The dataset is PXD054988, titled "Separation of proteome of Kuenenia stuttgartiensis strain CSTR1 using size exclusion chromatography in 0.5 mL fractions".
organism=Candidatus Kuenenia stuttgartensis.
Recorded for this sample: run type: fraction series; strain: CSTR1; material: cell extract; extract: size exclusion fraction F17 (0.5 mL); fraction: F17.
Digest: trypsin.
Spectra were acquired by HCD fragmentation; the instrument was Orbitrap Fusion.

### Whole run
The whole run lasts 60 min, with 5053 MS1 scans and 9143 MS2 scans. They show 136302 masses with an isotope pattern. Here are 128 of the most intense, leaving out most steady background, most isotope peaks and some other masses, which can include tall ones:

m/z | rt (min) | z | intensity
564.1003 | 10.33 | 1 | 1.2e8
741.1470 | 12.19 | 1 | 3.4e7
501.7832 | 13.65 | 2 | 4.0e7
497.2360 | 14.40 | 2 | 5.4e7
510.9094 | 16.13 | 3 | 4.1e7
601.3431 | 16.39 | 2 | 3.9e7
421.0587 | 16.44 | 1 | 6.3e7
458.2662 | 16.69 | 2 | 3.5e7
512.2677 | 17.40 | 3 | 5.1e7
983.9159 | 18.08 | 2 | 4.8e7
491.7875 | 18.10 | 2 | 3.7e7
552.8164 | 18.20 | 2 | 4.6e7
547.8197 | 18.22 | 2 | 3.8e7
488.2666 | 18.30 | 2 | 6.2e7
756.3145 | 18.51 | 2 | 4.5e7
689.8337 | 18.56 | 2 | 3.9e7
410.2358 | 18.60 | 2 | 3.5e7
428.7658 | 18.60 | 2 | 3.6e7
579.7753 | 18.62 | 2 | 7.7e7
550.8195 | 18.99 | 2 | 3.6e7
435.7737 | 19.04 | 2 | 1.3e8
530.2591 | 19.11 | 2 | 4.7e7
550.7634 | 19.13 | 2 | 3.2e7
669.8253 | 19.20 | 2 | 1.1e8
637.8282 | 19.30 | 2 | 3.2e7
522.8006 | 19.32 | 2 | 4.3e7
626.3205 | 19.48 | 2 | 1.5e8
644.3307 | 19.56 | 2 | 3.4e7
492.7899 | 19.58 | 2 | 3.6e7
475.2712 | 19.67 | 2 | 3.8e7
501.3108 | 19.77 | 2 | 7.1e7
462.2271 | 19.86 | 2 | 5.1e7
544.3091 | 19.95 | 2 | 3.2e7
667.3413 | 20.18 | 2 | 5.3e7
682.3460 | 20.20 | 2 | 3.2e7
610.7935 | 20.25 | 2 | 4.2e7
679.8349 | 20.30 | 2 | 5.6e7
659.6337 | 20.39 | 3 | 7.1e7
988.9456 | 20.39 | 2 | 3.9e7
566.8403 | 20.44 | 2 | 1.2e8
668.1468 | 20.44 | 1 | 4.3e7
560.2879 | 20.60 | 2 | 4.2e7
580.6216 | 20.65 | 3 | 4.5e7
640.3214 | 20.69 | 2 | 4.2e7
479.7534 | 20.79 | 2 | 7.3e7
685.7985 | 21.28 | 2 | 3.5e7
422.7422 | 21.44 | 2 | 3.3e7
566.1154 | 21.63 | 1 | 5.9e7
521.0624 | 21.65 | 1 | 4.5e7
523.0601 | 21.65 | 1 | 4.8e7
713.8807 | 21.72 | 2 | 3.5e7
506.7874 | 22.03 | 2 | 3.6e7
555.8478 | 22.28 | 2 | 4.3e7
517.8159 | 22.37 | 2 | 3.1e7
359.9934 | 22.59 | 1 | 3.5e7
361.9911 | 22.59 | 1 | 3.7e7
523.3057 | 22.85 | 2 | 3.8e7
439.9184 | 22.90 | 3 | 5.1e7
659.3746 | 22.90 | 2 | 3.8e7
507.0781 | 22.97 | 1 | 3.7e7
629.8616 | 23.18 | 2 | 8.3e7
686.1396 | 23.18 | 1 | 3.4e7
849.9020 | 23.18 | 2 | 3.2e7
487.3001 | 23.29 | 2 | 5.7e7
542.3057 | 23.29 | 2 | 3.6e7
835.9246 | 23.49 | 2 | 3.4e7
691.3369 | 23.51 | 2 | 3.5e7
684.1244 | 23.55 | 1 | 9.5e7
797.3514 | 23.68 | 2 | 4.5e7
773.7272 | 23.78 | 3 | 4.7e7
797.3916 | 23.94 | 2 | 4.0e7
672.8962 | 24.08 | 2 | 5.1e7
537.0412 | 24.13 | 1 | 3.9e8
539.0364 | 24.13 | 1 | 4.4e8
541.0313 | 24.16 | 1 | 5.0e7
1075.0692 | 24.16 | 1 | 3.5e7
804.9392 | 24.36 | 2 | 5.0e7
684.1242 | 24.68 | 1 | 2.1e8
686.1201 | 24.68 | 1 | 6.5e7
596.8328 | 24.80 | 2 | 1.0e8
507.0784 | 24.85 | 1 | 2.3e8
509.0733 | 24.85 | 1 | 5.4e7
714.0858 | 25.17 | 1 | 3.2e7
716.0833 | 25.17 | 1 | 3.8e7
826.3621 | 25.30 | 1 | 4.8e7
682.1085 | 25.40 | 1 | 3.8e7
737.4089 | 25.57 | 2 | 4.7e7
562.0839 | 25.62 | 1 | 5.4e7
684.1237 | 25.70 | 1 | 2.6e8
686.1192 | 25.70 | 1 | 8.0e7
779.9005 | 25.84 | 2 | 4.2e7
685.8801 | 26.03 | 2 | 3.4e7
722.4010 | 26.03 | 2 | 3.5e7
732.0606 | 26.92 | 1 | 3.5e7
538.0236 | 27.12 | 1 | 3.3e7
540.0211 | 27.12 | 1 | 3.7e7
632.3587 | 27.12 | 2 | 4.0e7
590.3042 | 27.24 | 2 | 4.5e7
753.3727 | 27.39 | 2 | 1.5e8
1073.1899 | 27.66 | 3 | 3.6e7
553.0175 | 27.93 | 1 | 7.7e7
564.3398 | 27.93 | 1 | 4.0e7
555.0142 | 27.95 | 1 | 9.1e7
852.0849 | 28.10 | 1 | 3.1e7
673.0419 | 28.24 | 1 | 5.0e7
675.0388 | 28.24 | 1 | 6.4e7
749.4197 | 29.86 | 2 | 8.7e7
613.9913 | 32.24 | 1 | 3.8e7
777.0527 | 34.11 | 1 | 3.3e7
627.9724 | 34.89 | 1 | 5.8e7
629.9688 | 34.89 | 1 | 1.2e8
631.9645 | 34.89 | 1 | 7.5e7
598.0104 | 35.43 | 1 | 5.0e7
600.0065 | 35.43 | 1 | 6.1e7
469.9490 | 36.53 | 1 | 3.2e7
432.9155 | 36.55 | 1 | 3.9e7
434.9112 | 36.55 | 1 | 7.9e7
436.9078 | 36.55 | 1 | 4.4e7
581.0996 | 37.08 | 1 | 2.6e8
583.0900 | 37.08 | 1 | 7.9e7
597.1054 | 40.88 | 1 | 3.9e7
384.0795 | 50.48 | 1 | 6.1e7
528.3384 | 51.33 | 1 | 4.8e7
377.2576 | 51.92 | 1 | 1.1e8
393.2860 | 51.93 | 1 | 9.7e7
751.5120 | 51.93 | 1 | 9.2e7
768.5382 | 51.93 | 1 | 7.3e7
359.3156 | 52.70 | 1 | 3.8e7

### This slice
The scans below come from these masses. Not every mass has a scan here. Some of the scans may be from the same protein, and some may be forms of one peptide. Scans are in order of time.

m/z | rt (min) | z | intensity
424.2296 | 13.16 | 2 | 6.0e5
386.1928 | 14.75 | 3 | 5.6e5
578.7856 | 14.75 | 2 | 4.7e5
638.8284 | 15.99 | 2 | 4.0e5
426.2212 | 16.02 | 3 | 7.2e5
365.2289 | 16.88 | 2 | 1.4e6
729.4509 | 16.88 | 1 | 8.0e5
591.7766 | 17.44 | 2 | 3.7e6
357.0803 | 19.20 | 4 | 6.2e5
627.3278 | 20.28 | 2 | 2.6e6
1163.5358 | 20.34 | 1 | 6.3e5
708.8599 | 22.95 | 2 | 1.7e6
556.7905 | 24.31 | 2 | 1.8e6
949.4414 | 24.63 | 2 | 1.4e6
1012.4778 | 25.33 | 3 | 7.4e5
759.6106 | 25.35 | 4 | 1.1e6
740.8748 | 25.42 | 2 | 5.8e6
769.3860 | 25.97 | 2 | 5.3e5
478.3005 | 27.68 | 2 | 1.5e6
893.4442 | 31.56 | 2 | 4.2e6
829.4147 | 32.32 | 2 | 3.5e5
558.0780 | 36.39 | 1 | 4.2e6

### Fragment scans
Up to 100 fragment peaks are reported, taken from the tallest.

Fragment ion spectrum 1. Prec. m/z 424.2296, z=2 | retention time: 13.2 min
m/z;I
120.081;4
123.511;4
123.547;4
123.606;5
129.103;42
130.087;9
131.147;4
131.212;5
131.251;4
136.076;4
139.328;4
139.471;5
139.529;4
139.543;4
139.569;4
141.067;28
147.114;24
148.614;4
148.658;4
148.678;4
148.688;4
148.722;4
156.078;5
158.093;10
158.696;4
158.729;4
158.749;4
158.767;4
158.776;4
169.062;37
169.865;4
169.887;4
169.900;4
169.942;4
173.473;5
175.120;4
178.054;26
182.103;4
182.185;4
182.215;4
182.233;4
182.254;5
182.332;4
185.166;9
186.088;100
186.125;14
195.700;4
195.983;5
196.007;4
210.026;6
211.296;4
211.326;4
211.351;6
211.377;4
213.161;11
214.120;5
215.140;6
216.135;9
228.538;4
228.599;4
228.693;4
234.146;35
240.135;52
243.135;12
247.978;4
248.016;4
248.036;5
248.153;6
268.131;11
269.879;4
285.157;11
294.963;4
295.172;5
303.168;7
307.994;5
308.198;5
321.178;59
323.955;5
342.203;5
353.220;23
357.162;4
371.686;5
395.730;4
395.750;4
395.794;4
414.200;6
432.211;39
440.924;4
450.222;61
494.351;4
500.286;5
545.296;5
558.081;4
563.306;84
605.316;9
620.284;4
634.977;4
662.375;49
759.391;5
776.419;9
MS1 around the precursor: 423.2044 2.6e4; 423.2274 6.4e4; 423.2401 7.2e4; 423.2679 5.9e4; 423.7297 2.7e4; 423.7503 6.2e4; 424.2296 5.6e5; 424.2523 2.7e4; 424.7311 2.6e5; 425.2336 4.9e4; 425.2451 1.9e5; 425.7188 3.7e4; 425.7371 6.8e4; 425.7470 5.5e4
Fragment matches: 147.114 y1 +K | 234.146 y2 +S | 321.178 y3 +S | 450.222 y4 +E | 563.306 y5 +L | 662.375 y6 +V | 776.419 y7 +N | 186.088 b2 +AN | 285.157 b3 +V | 129.103 y1-H2O | 130.087 y1-NH3 | 216.135 y2-H2O | 303.168 y3-H2O | 432.211 y4-H2O | 545.296 y5-H2O | 759.391 y7-NH3 | 169.062 b2-NH3 | 268.131 b3-NH3 | 158.093 a2 | 185.166 int VL-CO | 186.125 int NV-CO | 213.161 int VL | 214.120 int NV | 215.140 int LE-CO | 243.135 int LE | 342.203 int VLE
Ranked matches: {"ANVLESSK": "high, 99%"}

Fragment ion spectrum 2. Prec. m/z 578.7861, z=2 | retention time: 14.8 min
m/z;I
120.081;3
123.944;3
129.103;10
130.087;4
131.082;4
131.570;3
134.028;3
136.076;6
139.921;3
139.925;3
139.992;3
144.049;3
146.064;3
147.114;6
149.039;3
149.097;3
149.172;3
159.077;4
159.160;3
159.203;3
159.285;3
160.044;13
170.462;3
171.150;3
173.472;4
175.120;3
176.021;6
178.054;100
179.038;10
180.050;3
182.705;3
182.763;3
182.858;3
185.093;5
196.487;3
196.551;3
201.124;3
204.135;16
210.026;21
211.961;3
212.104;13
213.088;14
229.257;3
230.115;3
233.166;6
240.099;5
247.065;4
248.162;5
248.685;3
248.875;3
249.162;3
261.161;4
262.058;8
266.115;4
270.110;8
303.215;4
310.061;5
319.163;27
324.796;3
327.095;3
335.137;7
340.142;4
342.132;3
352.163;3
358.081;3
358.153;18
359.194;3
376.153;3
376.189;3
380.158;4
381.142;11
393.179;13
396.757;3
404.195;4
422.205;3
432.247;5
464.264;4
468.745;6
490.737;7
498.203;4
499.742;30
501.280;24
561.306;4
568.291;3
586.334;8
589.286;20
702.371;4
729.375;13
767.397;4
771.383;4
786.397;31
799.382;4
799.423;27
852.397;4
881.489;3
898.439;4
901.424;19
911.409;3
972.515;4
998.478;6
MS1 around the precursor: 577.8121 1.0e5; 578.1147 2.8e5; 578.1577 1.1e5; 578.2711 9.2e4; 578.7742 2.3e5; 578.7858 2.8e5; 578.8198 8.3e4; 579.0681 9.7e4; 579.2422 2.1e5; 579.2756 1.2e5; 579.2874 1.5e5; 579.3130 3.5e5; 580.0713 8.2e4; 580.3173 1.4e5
Fragment matches: 147.114 y1 +K | 248.162 y2 +T | 589.286 y5 +PDE | 702.371 y6 +L | 799.423 y7 +P | 468.745 y8 2+ +H | 358.153 b3 +YGH | 568.291 b5 +PL | 129.103 y1-H2O | 130.087 y1-NH3 | 359.194 y3-H2O | 340.142 b3-H2O | 136.076 Y immonium
Ranked matches: {"YGHPLPDETK": "fairly high, 90%"}

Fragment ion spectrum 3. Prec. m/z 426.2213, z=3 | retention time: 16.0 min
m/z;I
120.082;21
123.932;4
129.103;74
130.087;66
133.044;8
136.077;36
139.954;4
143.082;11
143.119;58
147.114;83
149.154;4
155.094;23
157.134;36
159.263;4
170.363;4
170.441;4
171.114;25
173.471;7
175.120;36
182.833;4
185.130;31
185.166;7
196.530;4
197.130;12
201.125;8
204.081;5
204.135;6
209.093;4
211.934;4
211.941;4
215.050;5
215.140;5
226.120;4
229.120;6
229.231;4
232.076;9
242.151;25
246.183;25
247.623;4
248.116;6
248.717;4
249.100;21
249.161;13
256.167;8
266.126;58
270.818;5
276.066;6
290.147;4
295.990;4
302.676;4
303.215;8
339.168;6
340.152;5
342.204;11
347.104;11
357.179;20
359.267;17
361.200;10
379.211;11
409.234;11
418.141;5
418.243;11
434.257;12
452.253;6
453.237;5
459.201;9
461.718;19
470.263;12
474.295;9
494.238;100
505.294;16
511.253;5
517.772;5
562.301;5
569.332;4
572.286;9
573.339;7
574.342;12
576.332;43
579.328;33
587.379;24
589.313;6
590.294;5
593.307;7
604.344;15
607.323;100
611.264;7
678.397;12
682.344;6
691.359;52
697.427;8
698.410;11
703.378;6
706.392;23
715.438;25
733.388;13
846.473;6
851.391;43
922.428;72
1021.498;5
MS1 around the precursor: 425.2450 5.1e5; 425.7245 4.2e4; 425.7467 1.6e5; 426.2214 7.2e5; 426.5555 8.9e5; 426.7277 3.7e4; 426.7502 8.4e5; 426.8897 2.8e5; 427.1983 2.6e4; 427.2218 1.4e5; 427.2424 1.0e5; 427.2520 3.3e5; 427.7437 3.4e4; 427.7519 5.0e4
Fragment matches: 175.120 y1 +R | 303.215 y2 +K | 434.257 y3 +M | 505.294 y4 +A | 576.332 y5 +A | 691.359 y6 +D | 851.391 y7 +C(+57.02) | 922.428 y8 +A | 461.718 y8 2+ | 1021.498 y9 +V | 511.253 y9 2+ | 185.130 b2 +IA | 256.167 b3 +A | 157.134 a2 | 242.151 int AAV | 347.104 int AC(+57.02)D | 418.141 int AC(+57.02)DA | 133.044 C(cam) immonium
Ranked matches: {"IAAVAC(+57.02)DAAMKR": "high, 99%"}
Likely co-fragmented peptide: HQLDLVK (2+, m/z 426.75): 147.114 y1 | 246.183 y2 | 266.126 b2 | 359.267 y3 | 379.211 b3 | 474.295 y4 | 494.238 b4 | 587.379 y5 | 607.323 b5 | 706.392 b6 | 715.438 y6

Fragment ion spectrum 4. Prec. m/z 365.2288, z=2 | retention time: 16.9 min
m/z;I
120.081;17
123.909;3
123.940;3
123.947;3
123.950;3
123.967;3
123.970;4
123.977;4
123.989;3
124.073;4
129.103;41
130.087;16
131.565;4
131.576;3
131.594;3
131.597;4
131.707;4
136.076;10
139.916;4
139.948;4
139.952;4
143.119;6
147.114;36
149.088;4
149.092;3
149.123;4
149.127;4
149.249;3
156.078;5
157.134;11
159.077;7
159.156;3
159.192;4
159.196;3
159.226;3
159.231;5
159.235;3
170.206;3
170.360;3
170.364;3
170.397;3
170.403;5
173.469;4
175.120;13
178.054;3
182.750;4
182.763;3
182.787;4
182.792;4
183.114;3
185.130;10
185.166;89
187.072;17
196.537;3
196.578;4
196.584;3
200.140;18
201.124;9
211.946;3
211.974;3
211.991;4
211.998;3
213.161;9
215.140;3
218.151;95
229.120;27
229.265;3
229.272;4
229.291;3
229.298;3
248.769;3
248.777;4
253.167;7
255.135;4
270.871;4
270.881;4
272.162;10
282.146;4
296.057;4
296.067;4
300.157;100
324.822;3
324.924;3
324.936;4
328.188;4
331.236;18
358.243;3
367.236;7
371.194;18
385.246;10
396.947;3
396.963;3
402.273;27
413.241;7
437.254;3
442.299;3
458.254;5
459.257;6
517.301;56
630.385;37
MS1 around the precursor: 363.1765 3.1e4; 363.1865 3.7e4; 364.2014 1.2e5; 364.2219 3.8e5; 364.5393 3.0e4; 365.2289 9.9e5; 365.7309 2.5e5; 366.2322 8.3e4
Fragment matches: 147.114 y1 +K | 218.151 y2 +A | 331.236 y3 +I | 402.273 y4 +A | 517.301 y5 +D | 630.385 y6 +L | 213.161 b2 +VL | 328.188 b3 +D | 129.103 y1-H2O | 130.087 y1-NH3 | 200.140 y2-H2O | 201.124 y2-NH3 | 385.246 y4-NH3 | 185.166 a2 | 157.134 int AI-CO | 159.077 int DA-CO | 185.130 int AI | 187.072 int DA | 229.120 int LD | 300.157 int LDA | 371.194 int DAIA | 413.241 int LDAI
Ranked matches: {"VLDAIAK": "fairly high, 95%"}

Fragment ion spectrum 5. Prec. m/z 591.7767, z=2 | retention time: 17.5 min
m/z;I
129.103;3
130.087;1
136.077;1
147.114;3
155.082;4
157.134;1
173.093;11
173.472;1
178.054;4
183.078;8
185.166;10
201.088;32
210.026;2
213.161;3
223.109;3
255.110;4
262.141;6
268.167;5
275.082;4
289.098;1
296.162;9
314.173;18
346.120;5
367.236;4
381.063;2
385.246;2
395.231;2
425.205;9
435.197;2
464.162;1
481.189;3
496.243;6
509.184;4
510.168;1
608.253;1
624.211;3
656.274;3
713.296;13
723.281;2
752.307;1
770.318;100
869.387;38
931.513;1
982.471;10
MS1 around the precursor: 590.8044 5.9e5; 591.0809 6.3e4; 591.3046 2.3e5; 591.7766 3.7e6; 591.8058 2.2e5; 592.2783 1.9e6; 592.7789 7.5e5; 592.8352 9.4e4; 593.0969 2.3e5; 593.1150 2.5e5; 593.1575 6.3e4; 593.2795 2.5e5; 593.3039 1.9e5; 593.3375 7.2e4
Fragment matches: 147.114 y1 +K | 262.141 y2 +D | 425.205 y3 +Y | 496.243 y4 +A | 656.274 y5 +C(+57.02) | 713.296 y6 +G | 770.318 y7 +G | 869.387 y8 +V | 435.197 y8 2+ | 982.471 y9 +L | 201.088 b2 +EA | 314.173 b3 +L | 129.103 y1-H2O | 130.087 y1-NH3 | 752.307 y7-H2O | 183.078 b2-H2O | 296.162 b3-H2O | 395.231 b4-H2O | 173.093 a2 | 185.166 int LV-CO | 213.161 int LV | 275.082 int GGC(+57.02) | 289.098 int GC(+57.02)A | 346.120 int GGC(+57.02)A | 510.168 int C(+57.02)AYD | 136.077 Y immonium
Ranked matches: {"EALVGGC(+57.02)AYDK": "high, 99%"}

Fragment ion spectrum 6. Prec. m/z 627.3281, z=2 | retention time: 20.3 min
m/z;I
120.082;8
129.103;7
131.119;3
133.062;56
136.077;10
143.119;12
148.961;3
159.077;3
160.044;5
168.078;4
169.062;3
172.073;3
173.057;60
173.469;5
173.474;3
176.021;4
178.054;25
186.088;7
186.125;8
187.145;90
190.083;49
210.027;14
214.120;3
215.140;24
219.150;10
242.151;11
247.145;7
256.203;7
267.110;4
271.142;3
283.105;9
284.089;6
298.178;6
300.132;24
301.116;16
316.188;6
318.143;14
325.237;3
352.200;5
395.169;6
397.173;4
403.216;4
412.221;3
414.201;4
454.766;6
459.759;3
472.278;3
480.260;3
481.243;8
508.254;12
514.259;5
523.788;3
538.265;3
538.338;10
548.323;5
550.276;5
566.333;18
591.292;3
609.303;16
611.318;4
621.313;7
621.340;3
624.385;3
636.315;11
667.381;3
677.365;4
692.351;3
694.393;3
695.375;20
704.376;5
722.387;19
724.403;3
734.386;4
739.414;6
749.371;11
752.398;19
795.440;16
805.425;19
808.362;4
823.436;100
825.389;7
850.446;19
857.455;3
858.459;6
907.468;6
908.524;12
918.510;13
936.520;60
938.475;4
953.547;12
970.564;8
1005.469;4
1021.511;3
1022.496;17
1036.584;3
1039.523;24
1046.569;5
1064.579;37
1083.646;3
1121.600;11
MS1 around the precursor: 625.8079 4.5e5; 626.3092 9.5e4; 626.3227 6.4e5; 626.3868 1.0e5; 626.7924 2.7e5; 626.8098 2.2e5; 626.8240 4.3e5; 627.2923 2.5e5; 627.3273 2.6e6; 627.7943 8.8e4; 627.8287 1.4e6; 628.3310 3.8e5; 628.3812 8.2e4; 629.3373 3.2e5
Fragment matches: 133.062 y1 +N | 190.083 y2 +G | 318.143 y3 +Q | 825.389 y8 | 938.475 y9 +L | 1039.523 y10 +T | 215.140 b2 +TL | 316.188 b3 +T | 566.333 b5 +LH | 695.375 b6 +E | 752.398 b7 +G | 823.436 b8 +A | 412.221 b8 2+ | 936.520 b9 +L | 1064.579 b10 +Q | 1121.600 b11 +G | 172.073 y2-H2O | 173.057 y2-NH3 | 300.132 y3-H2O | 301.116 y3-NH3 | 414.201 y4-NH3 | 808.362 y8-NH3 | 1021.511 y10-H2O | 1022.496 y10-NH3 | 298.178 b3-H2O | 548.323 b5-H2O | 677.365 b6-H2O | 734.386 b7-H2O | 805.425 b8-H2O | 403.216 b8-H2O 2+ | 918.510 b9-H2O | 459.759 b9-H2O 2+ | 1046.569 b10-H2O | 523.788 b10-H2O 2+ | 187.145 a2 | 538.338 a5 | 667.381 a6 | 724.403 a7 | 795.440 a8 | 908.524 a9 | 1036.584 a10 | 186.088 int QG | 242.151 int LQ | 267.110 int HE | 352.200 int TLH | 395.169 int HEGA | 481.243 int TLHE
Ranked matches: {"TLTLHEGALQGN": "high, 99%"}

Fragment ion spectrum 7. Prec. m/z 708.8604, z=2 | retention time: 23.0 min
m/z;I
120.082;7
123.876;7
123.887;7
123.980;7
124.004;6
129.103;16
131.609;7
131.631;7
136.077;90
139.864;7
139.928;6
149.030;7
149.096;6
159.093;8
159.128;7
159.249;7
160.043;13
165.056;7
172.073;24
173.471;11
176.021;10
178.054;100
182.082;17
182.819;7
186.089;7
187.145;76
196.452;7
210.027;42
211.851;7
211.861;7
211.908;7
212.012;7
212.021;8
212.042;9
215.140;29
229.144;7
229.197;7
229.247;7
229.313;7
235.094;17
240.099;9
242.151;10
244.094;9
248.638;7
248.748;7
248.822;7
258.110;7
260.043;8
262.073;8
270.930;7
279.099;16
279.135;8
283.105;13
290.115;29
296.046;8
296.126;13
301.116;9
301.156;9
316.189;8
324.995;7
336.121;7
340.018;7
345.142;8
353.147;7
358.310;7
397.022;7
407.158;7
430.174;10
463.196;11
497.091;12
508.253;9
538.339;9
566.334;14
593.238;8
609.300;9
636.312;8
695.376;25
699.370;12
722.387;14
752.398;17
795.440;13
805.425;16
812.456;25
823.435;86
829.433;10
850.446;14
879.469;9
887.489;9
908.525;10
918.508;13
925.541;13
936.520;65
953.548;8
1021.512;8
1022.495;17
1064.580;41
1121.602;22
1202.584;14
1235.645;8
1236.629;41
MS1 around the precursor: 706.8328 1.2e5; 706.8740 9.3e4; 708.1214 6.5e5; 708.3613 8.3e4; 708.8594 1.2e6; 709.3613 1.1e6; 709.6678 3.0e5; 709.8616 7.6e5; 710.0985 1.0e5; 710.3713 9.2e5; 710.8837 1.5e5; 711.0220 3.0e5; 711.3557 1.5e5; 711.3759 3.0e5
Compared with scan 6, the neutral mass is about 163.06 Da heavier. Shared peaks include scan 6's b3, b5, b6, b7, b8, b9, b10 and b11. Moved by the same mass: that scan's y1 to 296.126 (y2 here), y2 to 353.147 (y3 here), y10 to 1202.584 (y11 here).
Fragment matches: 182.082 y1 +Y | 296.126 y2 +N | 353.147 y3 +G | 1202.584 y11 | 215.140 b2 +TL | 316.189 b3 +T | 566.334 b5 +LH | 695.376 b6 +E | 752.398 b7 +G | 823.435 b8 +A | 936.520 b9 +L | 1064.580 b10 +Q | 1121.602 b11 +G | 1235.645 b12 +N | 279.099 y2-NH3 | 336.121 y3-NH3 | 463.196 y4-H2O | 805.425 b8-H2O | 918.508 b9-H2O | 187.145 a2 | 538.339 a5 | 795.440 a8 | 908.525 a9 | 240.099 int EGA-H2O | 242.151 int GAL | 258.110 int EGA | 136.077 Y immonium
Ranked matches: {"TLTLHEGALQGNY": "high, 99%"}

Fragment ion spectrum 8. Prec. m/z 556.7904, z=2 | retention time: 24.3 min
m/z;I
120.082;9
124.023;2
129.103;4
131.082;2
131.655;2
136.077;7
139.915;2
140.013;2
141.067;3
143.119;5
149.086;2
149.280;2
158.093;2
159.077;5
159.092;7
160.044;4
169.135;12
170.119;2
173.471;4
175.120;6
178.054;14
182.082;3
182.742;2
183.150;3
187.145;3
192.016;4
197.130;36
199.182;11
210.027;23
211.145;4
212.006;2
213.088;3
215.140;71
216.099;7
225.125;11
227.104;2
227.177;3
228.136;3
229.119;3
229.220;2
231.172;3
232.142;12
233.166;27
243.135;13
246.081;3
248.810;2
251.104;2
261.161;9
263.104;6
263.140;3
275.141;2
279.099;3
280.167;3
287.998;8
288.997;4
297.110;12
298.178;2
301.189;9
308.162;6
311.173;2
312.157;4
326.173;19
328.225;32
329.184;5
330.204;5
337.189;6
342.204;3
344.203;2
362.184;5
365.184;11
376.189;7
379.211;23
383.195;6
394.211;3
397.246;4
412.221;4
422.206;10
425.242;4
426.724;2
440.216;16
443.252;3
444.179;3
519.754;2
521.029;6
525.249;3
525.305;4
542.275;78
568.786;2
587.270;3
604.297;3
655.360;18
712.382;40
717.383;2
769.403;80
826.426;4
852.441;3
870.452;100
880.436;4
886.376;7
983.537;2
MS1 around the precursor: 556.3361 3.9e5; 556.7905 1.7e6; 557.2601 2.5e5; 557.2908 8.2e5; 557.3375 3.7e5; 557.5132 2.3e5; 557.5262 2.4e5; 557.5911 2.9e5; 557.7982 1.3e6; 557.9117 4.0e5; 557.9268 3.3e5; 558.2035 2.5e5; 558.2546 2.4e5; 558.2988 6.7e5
Fragment matches: 175.120 y1 +R | 232.142 y2 +G | 379.211 y3 +F | 542.275 y4 +Y | 655.360 y5 +I | 712.382 y6 +G | 769.403 y7 +G | 870.452 y8 +T | 983.537 y9 +L | 243.135 b2 +EL | 158.093 y1-NH3 | 362.184 y3-NH3 | 525.249 y4-NH3 | 852.441 y8-H2O | 426.724 y8-H2O 2+ | 225.125 b2-H2O | 326.173 b3-H2O | 383.195 b4-H2O | 440.216 b5-H2O | 215.140 a2 | 131.082 int TG-CO | 141.067 int TG-H2O | 159.077 int TG | 216.099 int TGG | 228.136 int GGI | 329.184 int LTGG | 120.082 F immonium | 136.077 Y immonium
Ranked matches: {"ELTGGIYFGR": "high, 99%"}

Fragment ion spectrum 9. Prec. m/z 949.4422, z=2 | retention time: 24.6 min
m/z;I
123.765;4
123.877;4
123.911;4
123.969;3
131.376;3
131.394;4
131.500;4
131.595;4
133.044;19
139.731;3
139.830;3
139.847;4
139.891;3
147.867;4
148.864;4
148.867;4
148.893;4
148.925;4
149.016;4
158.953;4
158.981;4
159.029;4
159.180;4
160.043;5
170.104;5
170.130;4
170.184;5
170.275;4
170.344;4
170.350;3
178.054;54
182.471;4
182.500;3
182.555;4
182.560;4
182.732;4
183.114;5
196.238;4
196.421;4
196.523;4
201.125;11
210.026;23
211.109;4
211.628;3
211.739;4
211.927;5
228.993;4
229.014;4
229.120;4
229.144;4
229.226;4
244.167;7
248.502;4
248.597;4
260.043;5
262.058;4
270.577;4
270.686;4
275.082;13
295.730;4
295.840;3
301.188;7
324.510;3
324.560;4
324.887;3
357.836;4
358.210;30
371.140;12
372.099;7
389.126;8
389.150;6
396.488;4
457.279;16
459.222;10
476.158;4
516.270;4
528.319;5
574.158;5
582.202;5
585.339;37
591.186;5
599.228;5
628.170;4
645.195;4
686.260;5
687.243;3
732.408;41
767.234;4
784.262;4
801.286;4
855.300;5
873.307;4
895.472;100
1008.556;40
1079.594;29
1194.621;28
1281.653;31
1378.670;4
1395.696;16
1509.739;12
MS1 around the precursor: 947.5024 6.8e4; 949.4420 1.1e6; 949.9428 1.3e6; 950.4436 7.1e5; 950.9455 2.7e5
Fragment matches: 244.167 y2 +PK | 301.188 y3 +G | 358.210 y4 +G | 457.279 y5 +V | 528.319 y6 +A | 585.339 y7 +G | 732.408 y8 +F | 895.472 y9 +Y | 1008.556 y10 +I | 1079.594 y11 +A | 1194.621 y12 +D | 1281.653 y13 +S | 1395.696 y14 +N | 1509.739 y15 +N | 229.120 b2 +EV | 389.150 b3 +C(+57.02) | 1378.670 y14-NH3 | 211.109 b2-H2O | 371.140 b3-H2O | 599.228 b5-H2O | 686.260 b6-H2O | 687.243 b6-NH3 | 801.286 b7-H2O | 873.307 b8-NH3 | 201.125 a2 | 275.082 int C(+57.02)N | 389.126 int C(+57.02)NN | 476.158 int C(+57.02)NNS | 133.044 C(cam) immonium
Ranked matches: {"EVC(+57.02)NNSDAIYFGAVGGPK": "high, 99%"}

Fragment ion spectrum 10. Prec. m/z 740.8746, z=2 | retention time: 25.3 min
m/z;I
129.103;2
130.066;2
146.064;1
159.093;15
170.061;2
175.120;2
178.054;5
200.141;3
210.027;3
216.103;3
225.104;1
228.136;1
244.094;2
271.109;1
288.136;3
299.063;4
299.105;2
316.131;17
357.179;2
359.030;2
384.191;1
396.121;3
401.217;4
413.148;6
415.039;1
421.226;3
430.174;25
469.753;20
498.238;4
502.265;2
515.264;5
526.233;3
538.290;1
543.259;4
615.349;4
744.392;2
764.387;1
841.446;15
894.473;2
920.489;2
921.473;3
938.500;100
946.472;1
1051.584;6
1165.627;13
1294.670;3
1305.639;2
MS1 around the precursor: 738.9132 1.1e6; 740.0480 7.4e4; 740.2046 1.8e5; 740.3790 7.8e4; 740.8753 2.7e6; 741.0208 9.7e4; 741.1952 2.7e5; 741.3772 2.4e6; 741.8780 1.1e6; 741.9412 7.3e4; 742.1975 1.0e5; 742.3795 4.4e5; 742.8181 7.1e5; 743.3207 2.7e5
Fragment matches: 175.120 y1 +R | 401.217 y3 +PE | 502.265 y4 +T | 615.349 y5 +L | 744.392 y6 +E | 841.446 y7 +P | 421.226 y7 2+ | 938.500 y8 +P | 469.753 y8 2+ | 1051.584 y9 +L | 1165.627 y10 +N | 1294.670 y11 +E | 316.131 b2 +WE | 430.174 b3 +N | 543.259 b4 +L | 384.191 y3-NH3 | 920.489 y8-H2O | 921.473 y8-NH3 | 413.148 b3-NH3 | 526.233 b4-NH3 | 288.136 a2 | 515.264 a4 | 200.141 int NL-CO | 228.136 int NL | 244.094 int EN | 357.179 int ENL | 538.290 int PPELT | 159.093 W immonium
Ranked matches: {"WENLPPELTPER": "high, 99%"}

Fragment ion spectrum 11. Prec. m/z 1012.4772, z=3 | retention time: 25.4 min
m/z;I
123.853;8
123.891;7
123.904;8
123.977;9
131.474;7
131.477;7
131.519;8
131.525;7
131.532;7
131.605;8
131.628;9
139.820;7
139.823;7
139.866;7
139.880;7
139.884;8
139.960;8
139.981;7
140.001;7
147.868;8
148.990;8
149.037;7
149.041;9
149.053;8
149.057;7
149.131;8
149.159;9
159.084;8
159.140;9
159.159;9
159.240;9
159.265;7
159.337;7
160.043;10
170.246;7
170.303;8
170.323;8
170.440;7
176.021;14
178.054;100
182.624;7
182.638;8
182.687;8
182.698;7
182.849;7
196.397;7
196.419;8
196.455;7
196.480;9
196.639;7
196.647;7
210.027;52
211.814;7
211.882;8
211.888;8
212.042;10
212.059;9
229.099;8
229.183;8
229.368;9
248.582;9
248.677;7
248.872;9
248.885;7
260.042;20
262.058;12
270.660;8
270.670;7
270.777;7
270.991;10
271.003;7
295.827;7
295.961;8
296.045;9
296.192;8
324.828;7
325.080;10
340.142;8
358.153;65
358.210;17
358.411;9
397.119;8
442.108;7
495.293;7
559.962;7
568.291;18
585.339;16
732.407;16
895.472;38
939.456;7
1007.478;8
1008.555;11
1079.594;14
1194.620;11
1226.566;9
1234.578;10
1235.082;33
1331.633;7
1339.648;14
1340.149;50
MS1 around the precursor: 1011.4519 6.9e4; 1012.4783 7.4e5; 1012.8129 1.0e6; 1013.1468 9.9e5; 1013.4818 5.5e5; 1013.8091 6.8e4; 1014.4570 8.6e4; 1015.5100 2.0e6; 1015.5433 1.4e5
Against scan 9, this peptide measures about 1137.54 Da heavier. Shared peaks include that scan's y4, y7, y8, y9, y10, y11 and y12.
Fragment matches: 358.210 y4 | 585.339 y7 +GAV | 732.407 y8 +F | 895.472 y9 +Y | 1008.555 y10 +I | 1079.594 y11 +A | 1194.620 y12 +D | 1234.578 y23 2+ | 1339.648 y25 2+ +PL | 358.153 b3 +YGH | 568.291 b5 +PL | 340.142 b3-H2O
Ranked matches: {"YGHPLPDETKEVC(+57.02)NNSDAIYFGAVGGPK": "fairly high, 90%"}

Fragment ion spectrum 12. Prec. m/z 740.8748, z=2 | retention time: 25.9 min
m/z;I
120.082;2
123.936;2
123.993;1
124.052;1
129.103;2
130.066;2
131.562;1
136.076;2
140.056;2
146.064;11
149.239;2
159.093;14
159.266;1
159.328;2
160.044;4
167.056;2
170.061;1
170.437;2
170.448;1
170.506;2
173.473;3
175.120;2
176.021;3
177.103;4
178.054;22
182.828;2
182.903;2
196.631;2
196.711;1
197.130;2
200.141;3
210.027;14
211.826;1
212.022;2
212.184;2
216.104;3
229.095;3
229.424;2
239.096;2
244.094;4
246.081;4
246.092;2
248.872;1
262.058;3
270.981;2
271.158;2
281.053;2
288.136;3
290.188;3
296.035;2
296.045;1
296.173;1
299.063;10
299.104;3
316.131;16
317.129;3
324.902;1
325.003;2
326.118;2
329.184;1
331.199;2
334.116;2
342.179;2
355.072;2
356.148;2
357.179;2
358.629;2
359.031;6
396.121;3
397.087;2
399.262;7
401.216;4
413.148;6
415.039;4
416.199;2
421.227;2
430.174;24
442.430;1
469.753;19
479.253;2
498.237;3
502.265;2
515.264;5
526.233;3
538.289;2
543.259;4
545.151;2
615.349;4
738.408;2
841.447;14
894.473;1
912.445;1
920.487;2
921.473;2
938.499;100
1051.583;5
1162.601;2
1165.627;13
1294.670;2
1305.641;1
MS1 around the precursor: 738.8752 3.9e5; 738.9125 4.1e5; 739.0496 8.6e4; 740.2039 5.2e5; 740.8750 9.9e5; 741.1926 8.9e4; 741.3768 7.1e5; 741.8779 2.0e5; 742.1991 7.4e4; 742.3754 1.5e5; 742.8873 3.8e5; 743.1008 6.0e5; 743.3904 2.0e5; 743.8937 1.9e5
The same precursor as scan 10. Recurring here: scan 10's y5, y7, y7 2+, y8, y8 2+, y9, y10 and y11.
Fragment matches: 175.120 y1 +R | 401.216 y3 +PE | 502.265 y4 +T | 615.349 y5 +L | 841.447 y7 +PE | 421.227 y7 2+ | 938.499 y8 +P | 469.753 y8 2+ | 1051.583 y9 +L | 1165.627 y10 +N | 1294.670 y11 +E | 316.131 b2 +WE | 430.174 b3 +N | 543.259 b4 +L | 920.487 y8-H2O | 921.473 y8-NH3 | 413.148 b3-NH3 | 526.233 b4-NH3 | 288.136 a2 | 515.264 a4 | 244.094 int EN | 357.179 int ENL | 538.289 int PPELT | 159.093 W immonium
Ranked matches: {"WENLPPELTPER": "high, 99%"}

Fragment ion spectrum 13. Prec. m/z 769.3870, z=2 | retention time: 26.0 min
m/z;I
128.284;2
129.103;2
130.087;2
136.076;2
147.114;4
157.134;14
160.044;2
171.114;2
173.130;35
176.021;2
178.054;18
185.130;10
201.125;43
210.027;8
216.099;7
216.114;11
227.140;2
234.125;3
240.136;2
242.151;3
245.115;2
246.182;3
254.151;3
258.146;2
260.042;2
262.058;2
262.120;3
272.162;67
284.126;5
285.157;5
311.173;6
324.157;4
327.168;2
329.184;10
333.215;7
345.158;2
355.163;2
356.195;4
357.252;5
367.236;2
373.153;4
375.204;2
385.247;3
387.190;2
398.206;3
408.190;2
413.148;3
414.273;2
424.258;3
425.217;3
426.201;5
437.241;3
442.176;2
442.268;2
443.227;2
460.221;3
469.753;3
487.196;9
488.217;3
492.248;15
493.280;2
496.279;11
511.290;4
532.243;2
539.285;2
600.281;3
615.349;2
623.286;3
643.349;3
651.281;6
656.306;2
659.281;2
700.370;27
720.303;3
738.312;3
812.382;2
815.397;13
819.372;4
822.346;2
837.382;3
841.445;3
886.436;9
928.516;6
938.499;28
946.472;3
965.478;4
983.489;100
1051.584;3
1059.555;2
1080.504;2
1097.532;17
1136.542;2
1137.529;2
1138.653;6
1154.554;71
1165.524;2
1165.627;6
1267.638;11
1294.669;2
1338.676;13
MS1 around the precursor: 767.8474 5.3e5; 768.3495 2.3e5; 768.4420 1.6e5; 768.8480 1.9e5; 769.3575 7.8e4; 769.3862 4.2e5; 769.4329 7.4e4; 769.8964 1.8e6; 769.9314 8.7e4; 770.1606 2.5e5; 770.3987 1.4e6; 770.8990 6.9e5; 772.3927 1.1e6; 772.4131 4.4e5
Fragment matches: 615.349 y5 | 841.445 y7 +PE | 938.499 y8 +P | 469.753 y8 2+ | 1051.584 y9 +L | 1165.627 y10 +N | 1294.669 y11 +E | 373.153 b2 +(+57.02)-WE | 487.196 b3 +N | 600.281 b4 +L | 216.114 a1 | 345.158 a2
Ranked matches: {"(+57.02)-WENLPPELTPER": "low, 40%"}

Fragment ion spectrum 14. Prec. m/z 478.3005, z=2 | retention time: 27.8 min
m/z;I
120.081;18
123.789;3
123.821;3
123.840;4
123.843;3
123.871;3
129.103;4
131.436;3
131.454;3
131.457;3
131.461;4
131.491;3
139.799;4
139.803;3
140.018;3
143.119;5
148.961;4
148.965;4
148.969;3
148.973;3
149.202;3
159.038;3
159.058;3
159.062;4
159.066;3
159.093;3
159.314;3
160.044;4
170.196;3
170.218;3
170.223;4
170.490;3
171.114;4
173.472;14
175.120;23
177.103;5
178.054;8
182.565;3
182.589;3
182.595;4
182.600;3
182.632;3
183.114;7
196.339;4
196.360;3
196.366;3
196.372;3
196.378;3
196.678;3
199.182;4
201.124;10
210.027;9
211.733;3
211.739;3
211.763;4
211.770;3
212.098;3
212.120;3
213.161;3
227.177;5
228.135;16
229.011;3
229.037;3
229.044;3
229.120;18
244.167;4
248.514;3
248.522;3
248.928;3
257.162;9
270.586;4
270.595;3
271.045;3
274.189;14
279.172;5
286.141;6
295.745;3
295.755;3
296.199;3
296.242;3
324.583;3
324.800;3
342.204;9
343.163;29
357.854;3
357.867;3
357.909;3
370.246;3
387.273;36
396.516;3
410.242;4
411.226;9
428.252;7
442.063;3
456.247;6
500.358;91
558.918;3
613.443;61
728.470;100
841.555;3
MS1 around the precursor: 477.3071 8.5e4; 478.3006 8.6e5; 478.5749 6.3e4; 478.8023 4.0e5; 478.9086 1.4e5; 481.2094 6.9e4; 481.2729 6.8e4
Fragment matches: 175.120 y1 +R | 274.189 y2 +V | 387.273 y3 +I | 500.358 y4 +L | 613.443 y5 +I | 728.470 y6 +D | 841.555 y7 +L | 228.135 b3 +GGL | 343.163 b4 +D | 456.247 b5 +I | 257.162 y2-NH3 | 370.246 y3-NH3 | 428.252 a5 | 143.119 int GL-CO | 171.114 int GL | 199.182 int IL-CO | 201.124 int LD-CO | 213.161 int IV | 227.177 int IL | 229.120 int LD | 286.141 int GLD | 342.204 int LDI
Ranked matches: {"GGLDILIVR": "high, 99%"}

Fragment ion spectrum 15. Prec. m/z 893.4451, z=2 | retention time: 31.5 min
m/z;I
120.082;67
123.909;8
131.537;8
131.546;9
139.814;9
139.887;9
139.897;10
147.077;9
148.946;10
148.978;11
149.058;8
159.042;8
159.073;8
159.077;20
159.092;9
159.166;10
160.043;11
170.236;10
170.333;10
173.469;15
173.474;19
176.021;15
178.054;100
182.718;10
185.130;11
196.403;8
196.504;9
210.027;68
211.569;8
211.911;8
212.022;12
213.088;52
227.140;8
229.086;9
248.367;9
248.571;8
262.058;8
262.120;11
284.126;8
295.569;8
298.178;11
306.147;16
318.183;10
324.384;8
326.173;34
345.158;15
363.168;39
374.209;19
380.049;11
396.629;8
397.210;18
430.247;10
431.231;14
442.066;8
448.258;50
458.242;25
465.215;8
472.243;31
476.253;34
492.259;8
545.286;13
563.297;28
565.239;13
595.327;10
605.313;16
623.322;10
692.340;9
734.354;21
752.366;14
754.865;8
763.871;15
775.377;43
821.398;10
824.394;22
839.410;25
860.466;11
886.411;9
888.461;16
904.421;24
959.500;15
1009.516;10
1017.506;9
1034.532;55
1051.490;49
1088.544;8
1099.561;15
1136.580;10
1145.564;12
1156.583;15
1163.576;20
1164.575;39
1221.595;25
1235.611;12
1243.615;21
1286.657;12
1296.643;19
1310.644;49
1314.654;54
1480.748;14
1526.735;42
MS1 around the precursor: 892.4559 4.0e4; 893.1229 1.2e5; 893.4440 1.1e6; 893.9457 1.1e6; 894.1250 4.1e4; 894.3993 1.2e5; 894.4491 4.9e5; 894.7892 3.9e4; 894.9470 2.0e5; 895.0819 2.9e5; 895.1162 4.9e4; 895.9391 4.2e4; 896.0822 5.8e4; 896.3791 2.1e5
Fragment matches: 147.077 y2 +AG | 472.243 y5 +PDI | 824.394 y9 | 1034.532 y11 +PI | 1163.576 y12 +E | 1310.644 y13 +F | 1480.748 y15 +GL | 159.077 b2 +TG | 306.147 b3 +F | 363.168 b4 +G | 476.253 b5 +L | 623.322 b6 +F | 752.366 b7 +E | 1099.561 b10 +PIH | 1156.583 b11 +G | 1243.615 b12 +S | 1314.654 b13 +A | 1526.735 b15 +PD | 763.871 b15 2+ | 1145.564 y12-H2O | 345.158 b4-H2O | 458.242 b5-H2O | 605.313 b6-H2O | 734.354 b7-H2O | 1296.643 b13-H2O | 754.865 b15-H2O 2+ | 448.258 a5 | 595.327 a6 | 1286.657 a13 | 262.120 int GFG | 284.126 int APD | 318.183 int FGL | 326.173 int PDI | 397.210 int APDI | 492.259 int PIHGS | 563.297 int PIHGSA | 120.082 F immonium
Ranked matches: {"TGFGLFEPIHGSAPDIAG": "high, 99%"}

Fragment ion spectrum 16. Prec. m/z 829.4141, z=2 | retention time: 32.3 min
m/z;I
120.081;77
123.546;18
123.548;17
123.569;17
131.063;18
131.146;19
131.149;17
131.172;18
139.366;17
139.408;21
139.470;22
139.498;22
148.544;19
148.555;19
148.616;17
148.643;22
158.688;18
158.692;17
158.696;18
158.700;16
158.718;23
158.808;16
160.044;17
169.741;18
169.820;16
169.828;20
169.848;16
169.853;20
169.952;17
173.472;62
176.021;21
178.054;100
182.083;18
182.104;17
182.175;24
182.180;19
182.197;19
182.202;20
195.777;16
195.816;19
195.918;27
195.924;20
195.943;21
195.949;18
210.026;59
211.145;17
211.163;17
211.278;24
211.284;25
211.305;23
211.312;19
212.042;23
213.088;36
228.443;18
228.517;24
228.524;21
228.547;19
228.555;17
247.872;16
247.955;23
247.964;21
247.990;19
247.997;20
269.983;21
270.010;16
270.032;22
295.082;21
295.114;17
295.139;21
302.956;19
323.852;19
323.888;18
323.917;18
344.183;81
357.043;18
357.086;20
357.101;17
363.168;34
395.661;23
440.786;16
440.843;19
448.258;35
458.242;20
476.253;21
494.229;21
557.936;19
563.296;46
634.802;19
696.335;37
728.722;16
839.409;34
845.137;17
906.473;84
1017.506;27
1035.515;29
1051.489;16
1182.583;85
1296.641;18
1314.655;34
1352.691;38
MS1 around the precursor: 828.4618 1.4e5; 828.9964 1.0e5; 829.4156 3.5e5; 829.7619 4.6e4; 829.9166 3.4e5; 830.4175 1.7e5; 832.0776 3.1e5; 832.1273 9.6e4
Compared with scan 15, the neutral mass is about 128.06 Da lighter. Recurring here: scan 15's b4, b5 and b13. Moved by the same mass: that scan's y5 to 344.183 (y3 here), y9 to 696.335 (y7 here), y11 to 906.473 (y9 here), y12 to 1035.515 (y10 here), y13 to 1182.583 (y11 here).
Fragment matches: 344.183 y3 +PDI | 696.335 y7 | 906.473 y9 +PI | 1035.515 y10 +E | 1182.583 y11 +F | 1352.691 y13 +GL | 363.168 b4 | 476.253 b5 +L | 1314.655 b13 | 1017.506 y10-H2O | 458.242 b5-H2O | 1296.641 b13-H2O | 448.258 a5 | 563.296 int PIHGSA | 120.081 F immonium
Ranked matches: {"TGFGLFEPIHGSAPDI": "fairly high, 90%"}

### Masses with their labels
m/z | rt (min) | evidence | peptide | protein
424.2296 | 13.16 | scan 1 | ANVLESSK | leuB
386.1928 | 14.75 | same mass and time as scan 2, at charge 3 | YGHPLPDETK | leuB
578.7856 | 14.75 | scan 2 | YGHPLPDETK | leuB
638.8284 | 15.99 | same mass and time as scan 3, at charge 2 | IAAVAC(+57.02)DAAMKR | leuB
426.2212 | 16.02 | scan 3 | IAAVAC(+57.02)DAAMKR | leuB
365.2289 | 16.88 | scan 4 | VLDAIAK | leuB
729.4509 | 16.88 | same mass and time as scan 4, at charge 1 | VLDAIAK | leuB
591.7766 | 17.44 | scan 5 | EALVGGC(+57.02)AYDK | leuB
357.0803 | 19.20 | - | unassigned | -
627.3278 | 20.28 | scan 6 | TLTLHEGALQGN | leuB
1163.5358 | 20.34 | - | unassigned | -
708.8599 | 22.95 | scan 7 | TLTLHEGALQGNY | leuB
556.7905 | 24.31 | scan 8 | ELTGGIYFGR | leuB
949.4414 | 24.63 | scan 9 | EVC(+57.02)NNSDAIYFGAVGGPK | leuB
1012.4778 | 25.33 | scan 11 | YGHPLPDETKEVC(+57.02)NNSDAIYFGAVGGPK | leuB
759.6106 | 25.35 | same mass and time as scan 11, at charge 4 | YGHPLPDETKEVC(+57.02)NNSDAIYFGAVGGPK | leuB
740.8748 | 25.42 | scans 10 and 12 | WENLPPELTPER | leuB
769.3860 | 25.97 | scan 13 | (+57.02)-WENLPPELTPER (only a guess) | leuB, if the peptide is right
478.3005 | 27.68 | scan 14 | GGLDILIVR | leuB
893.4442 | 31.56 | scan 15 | TGFGLFEPIHGSAPDIAG | leuB
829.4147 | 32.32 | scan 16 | TGFGLFEPIHGSAPDI | leuB
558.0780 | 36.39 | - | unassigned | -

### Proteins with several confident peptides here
- Scans 1, 2, 3, 4, 5, 6, 7, 8, 9, 10, 11, 12, 14, 15 and 16: 14 peptides of 3-isopropylmalate dehydrogenase (leuB, Q1Q7G3, Kuenenia stuttgartiensis). These scans cover residues 24-30, 40-90, 128-146, 151-163, 178-189, 199-206 and 279-296 of its 380 residues. Scan 13 may belong here too.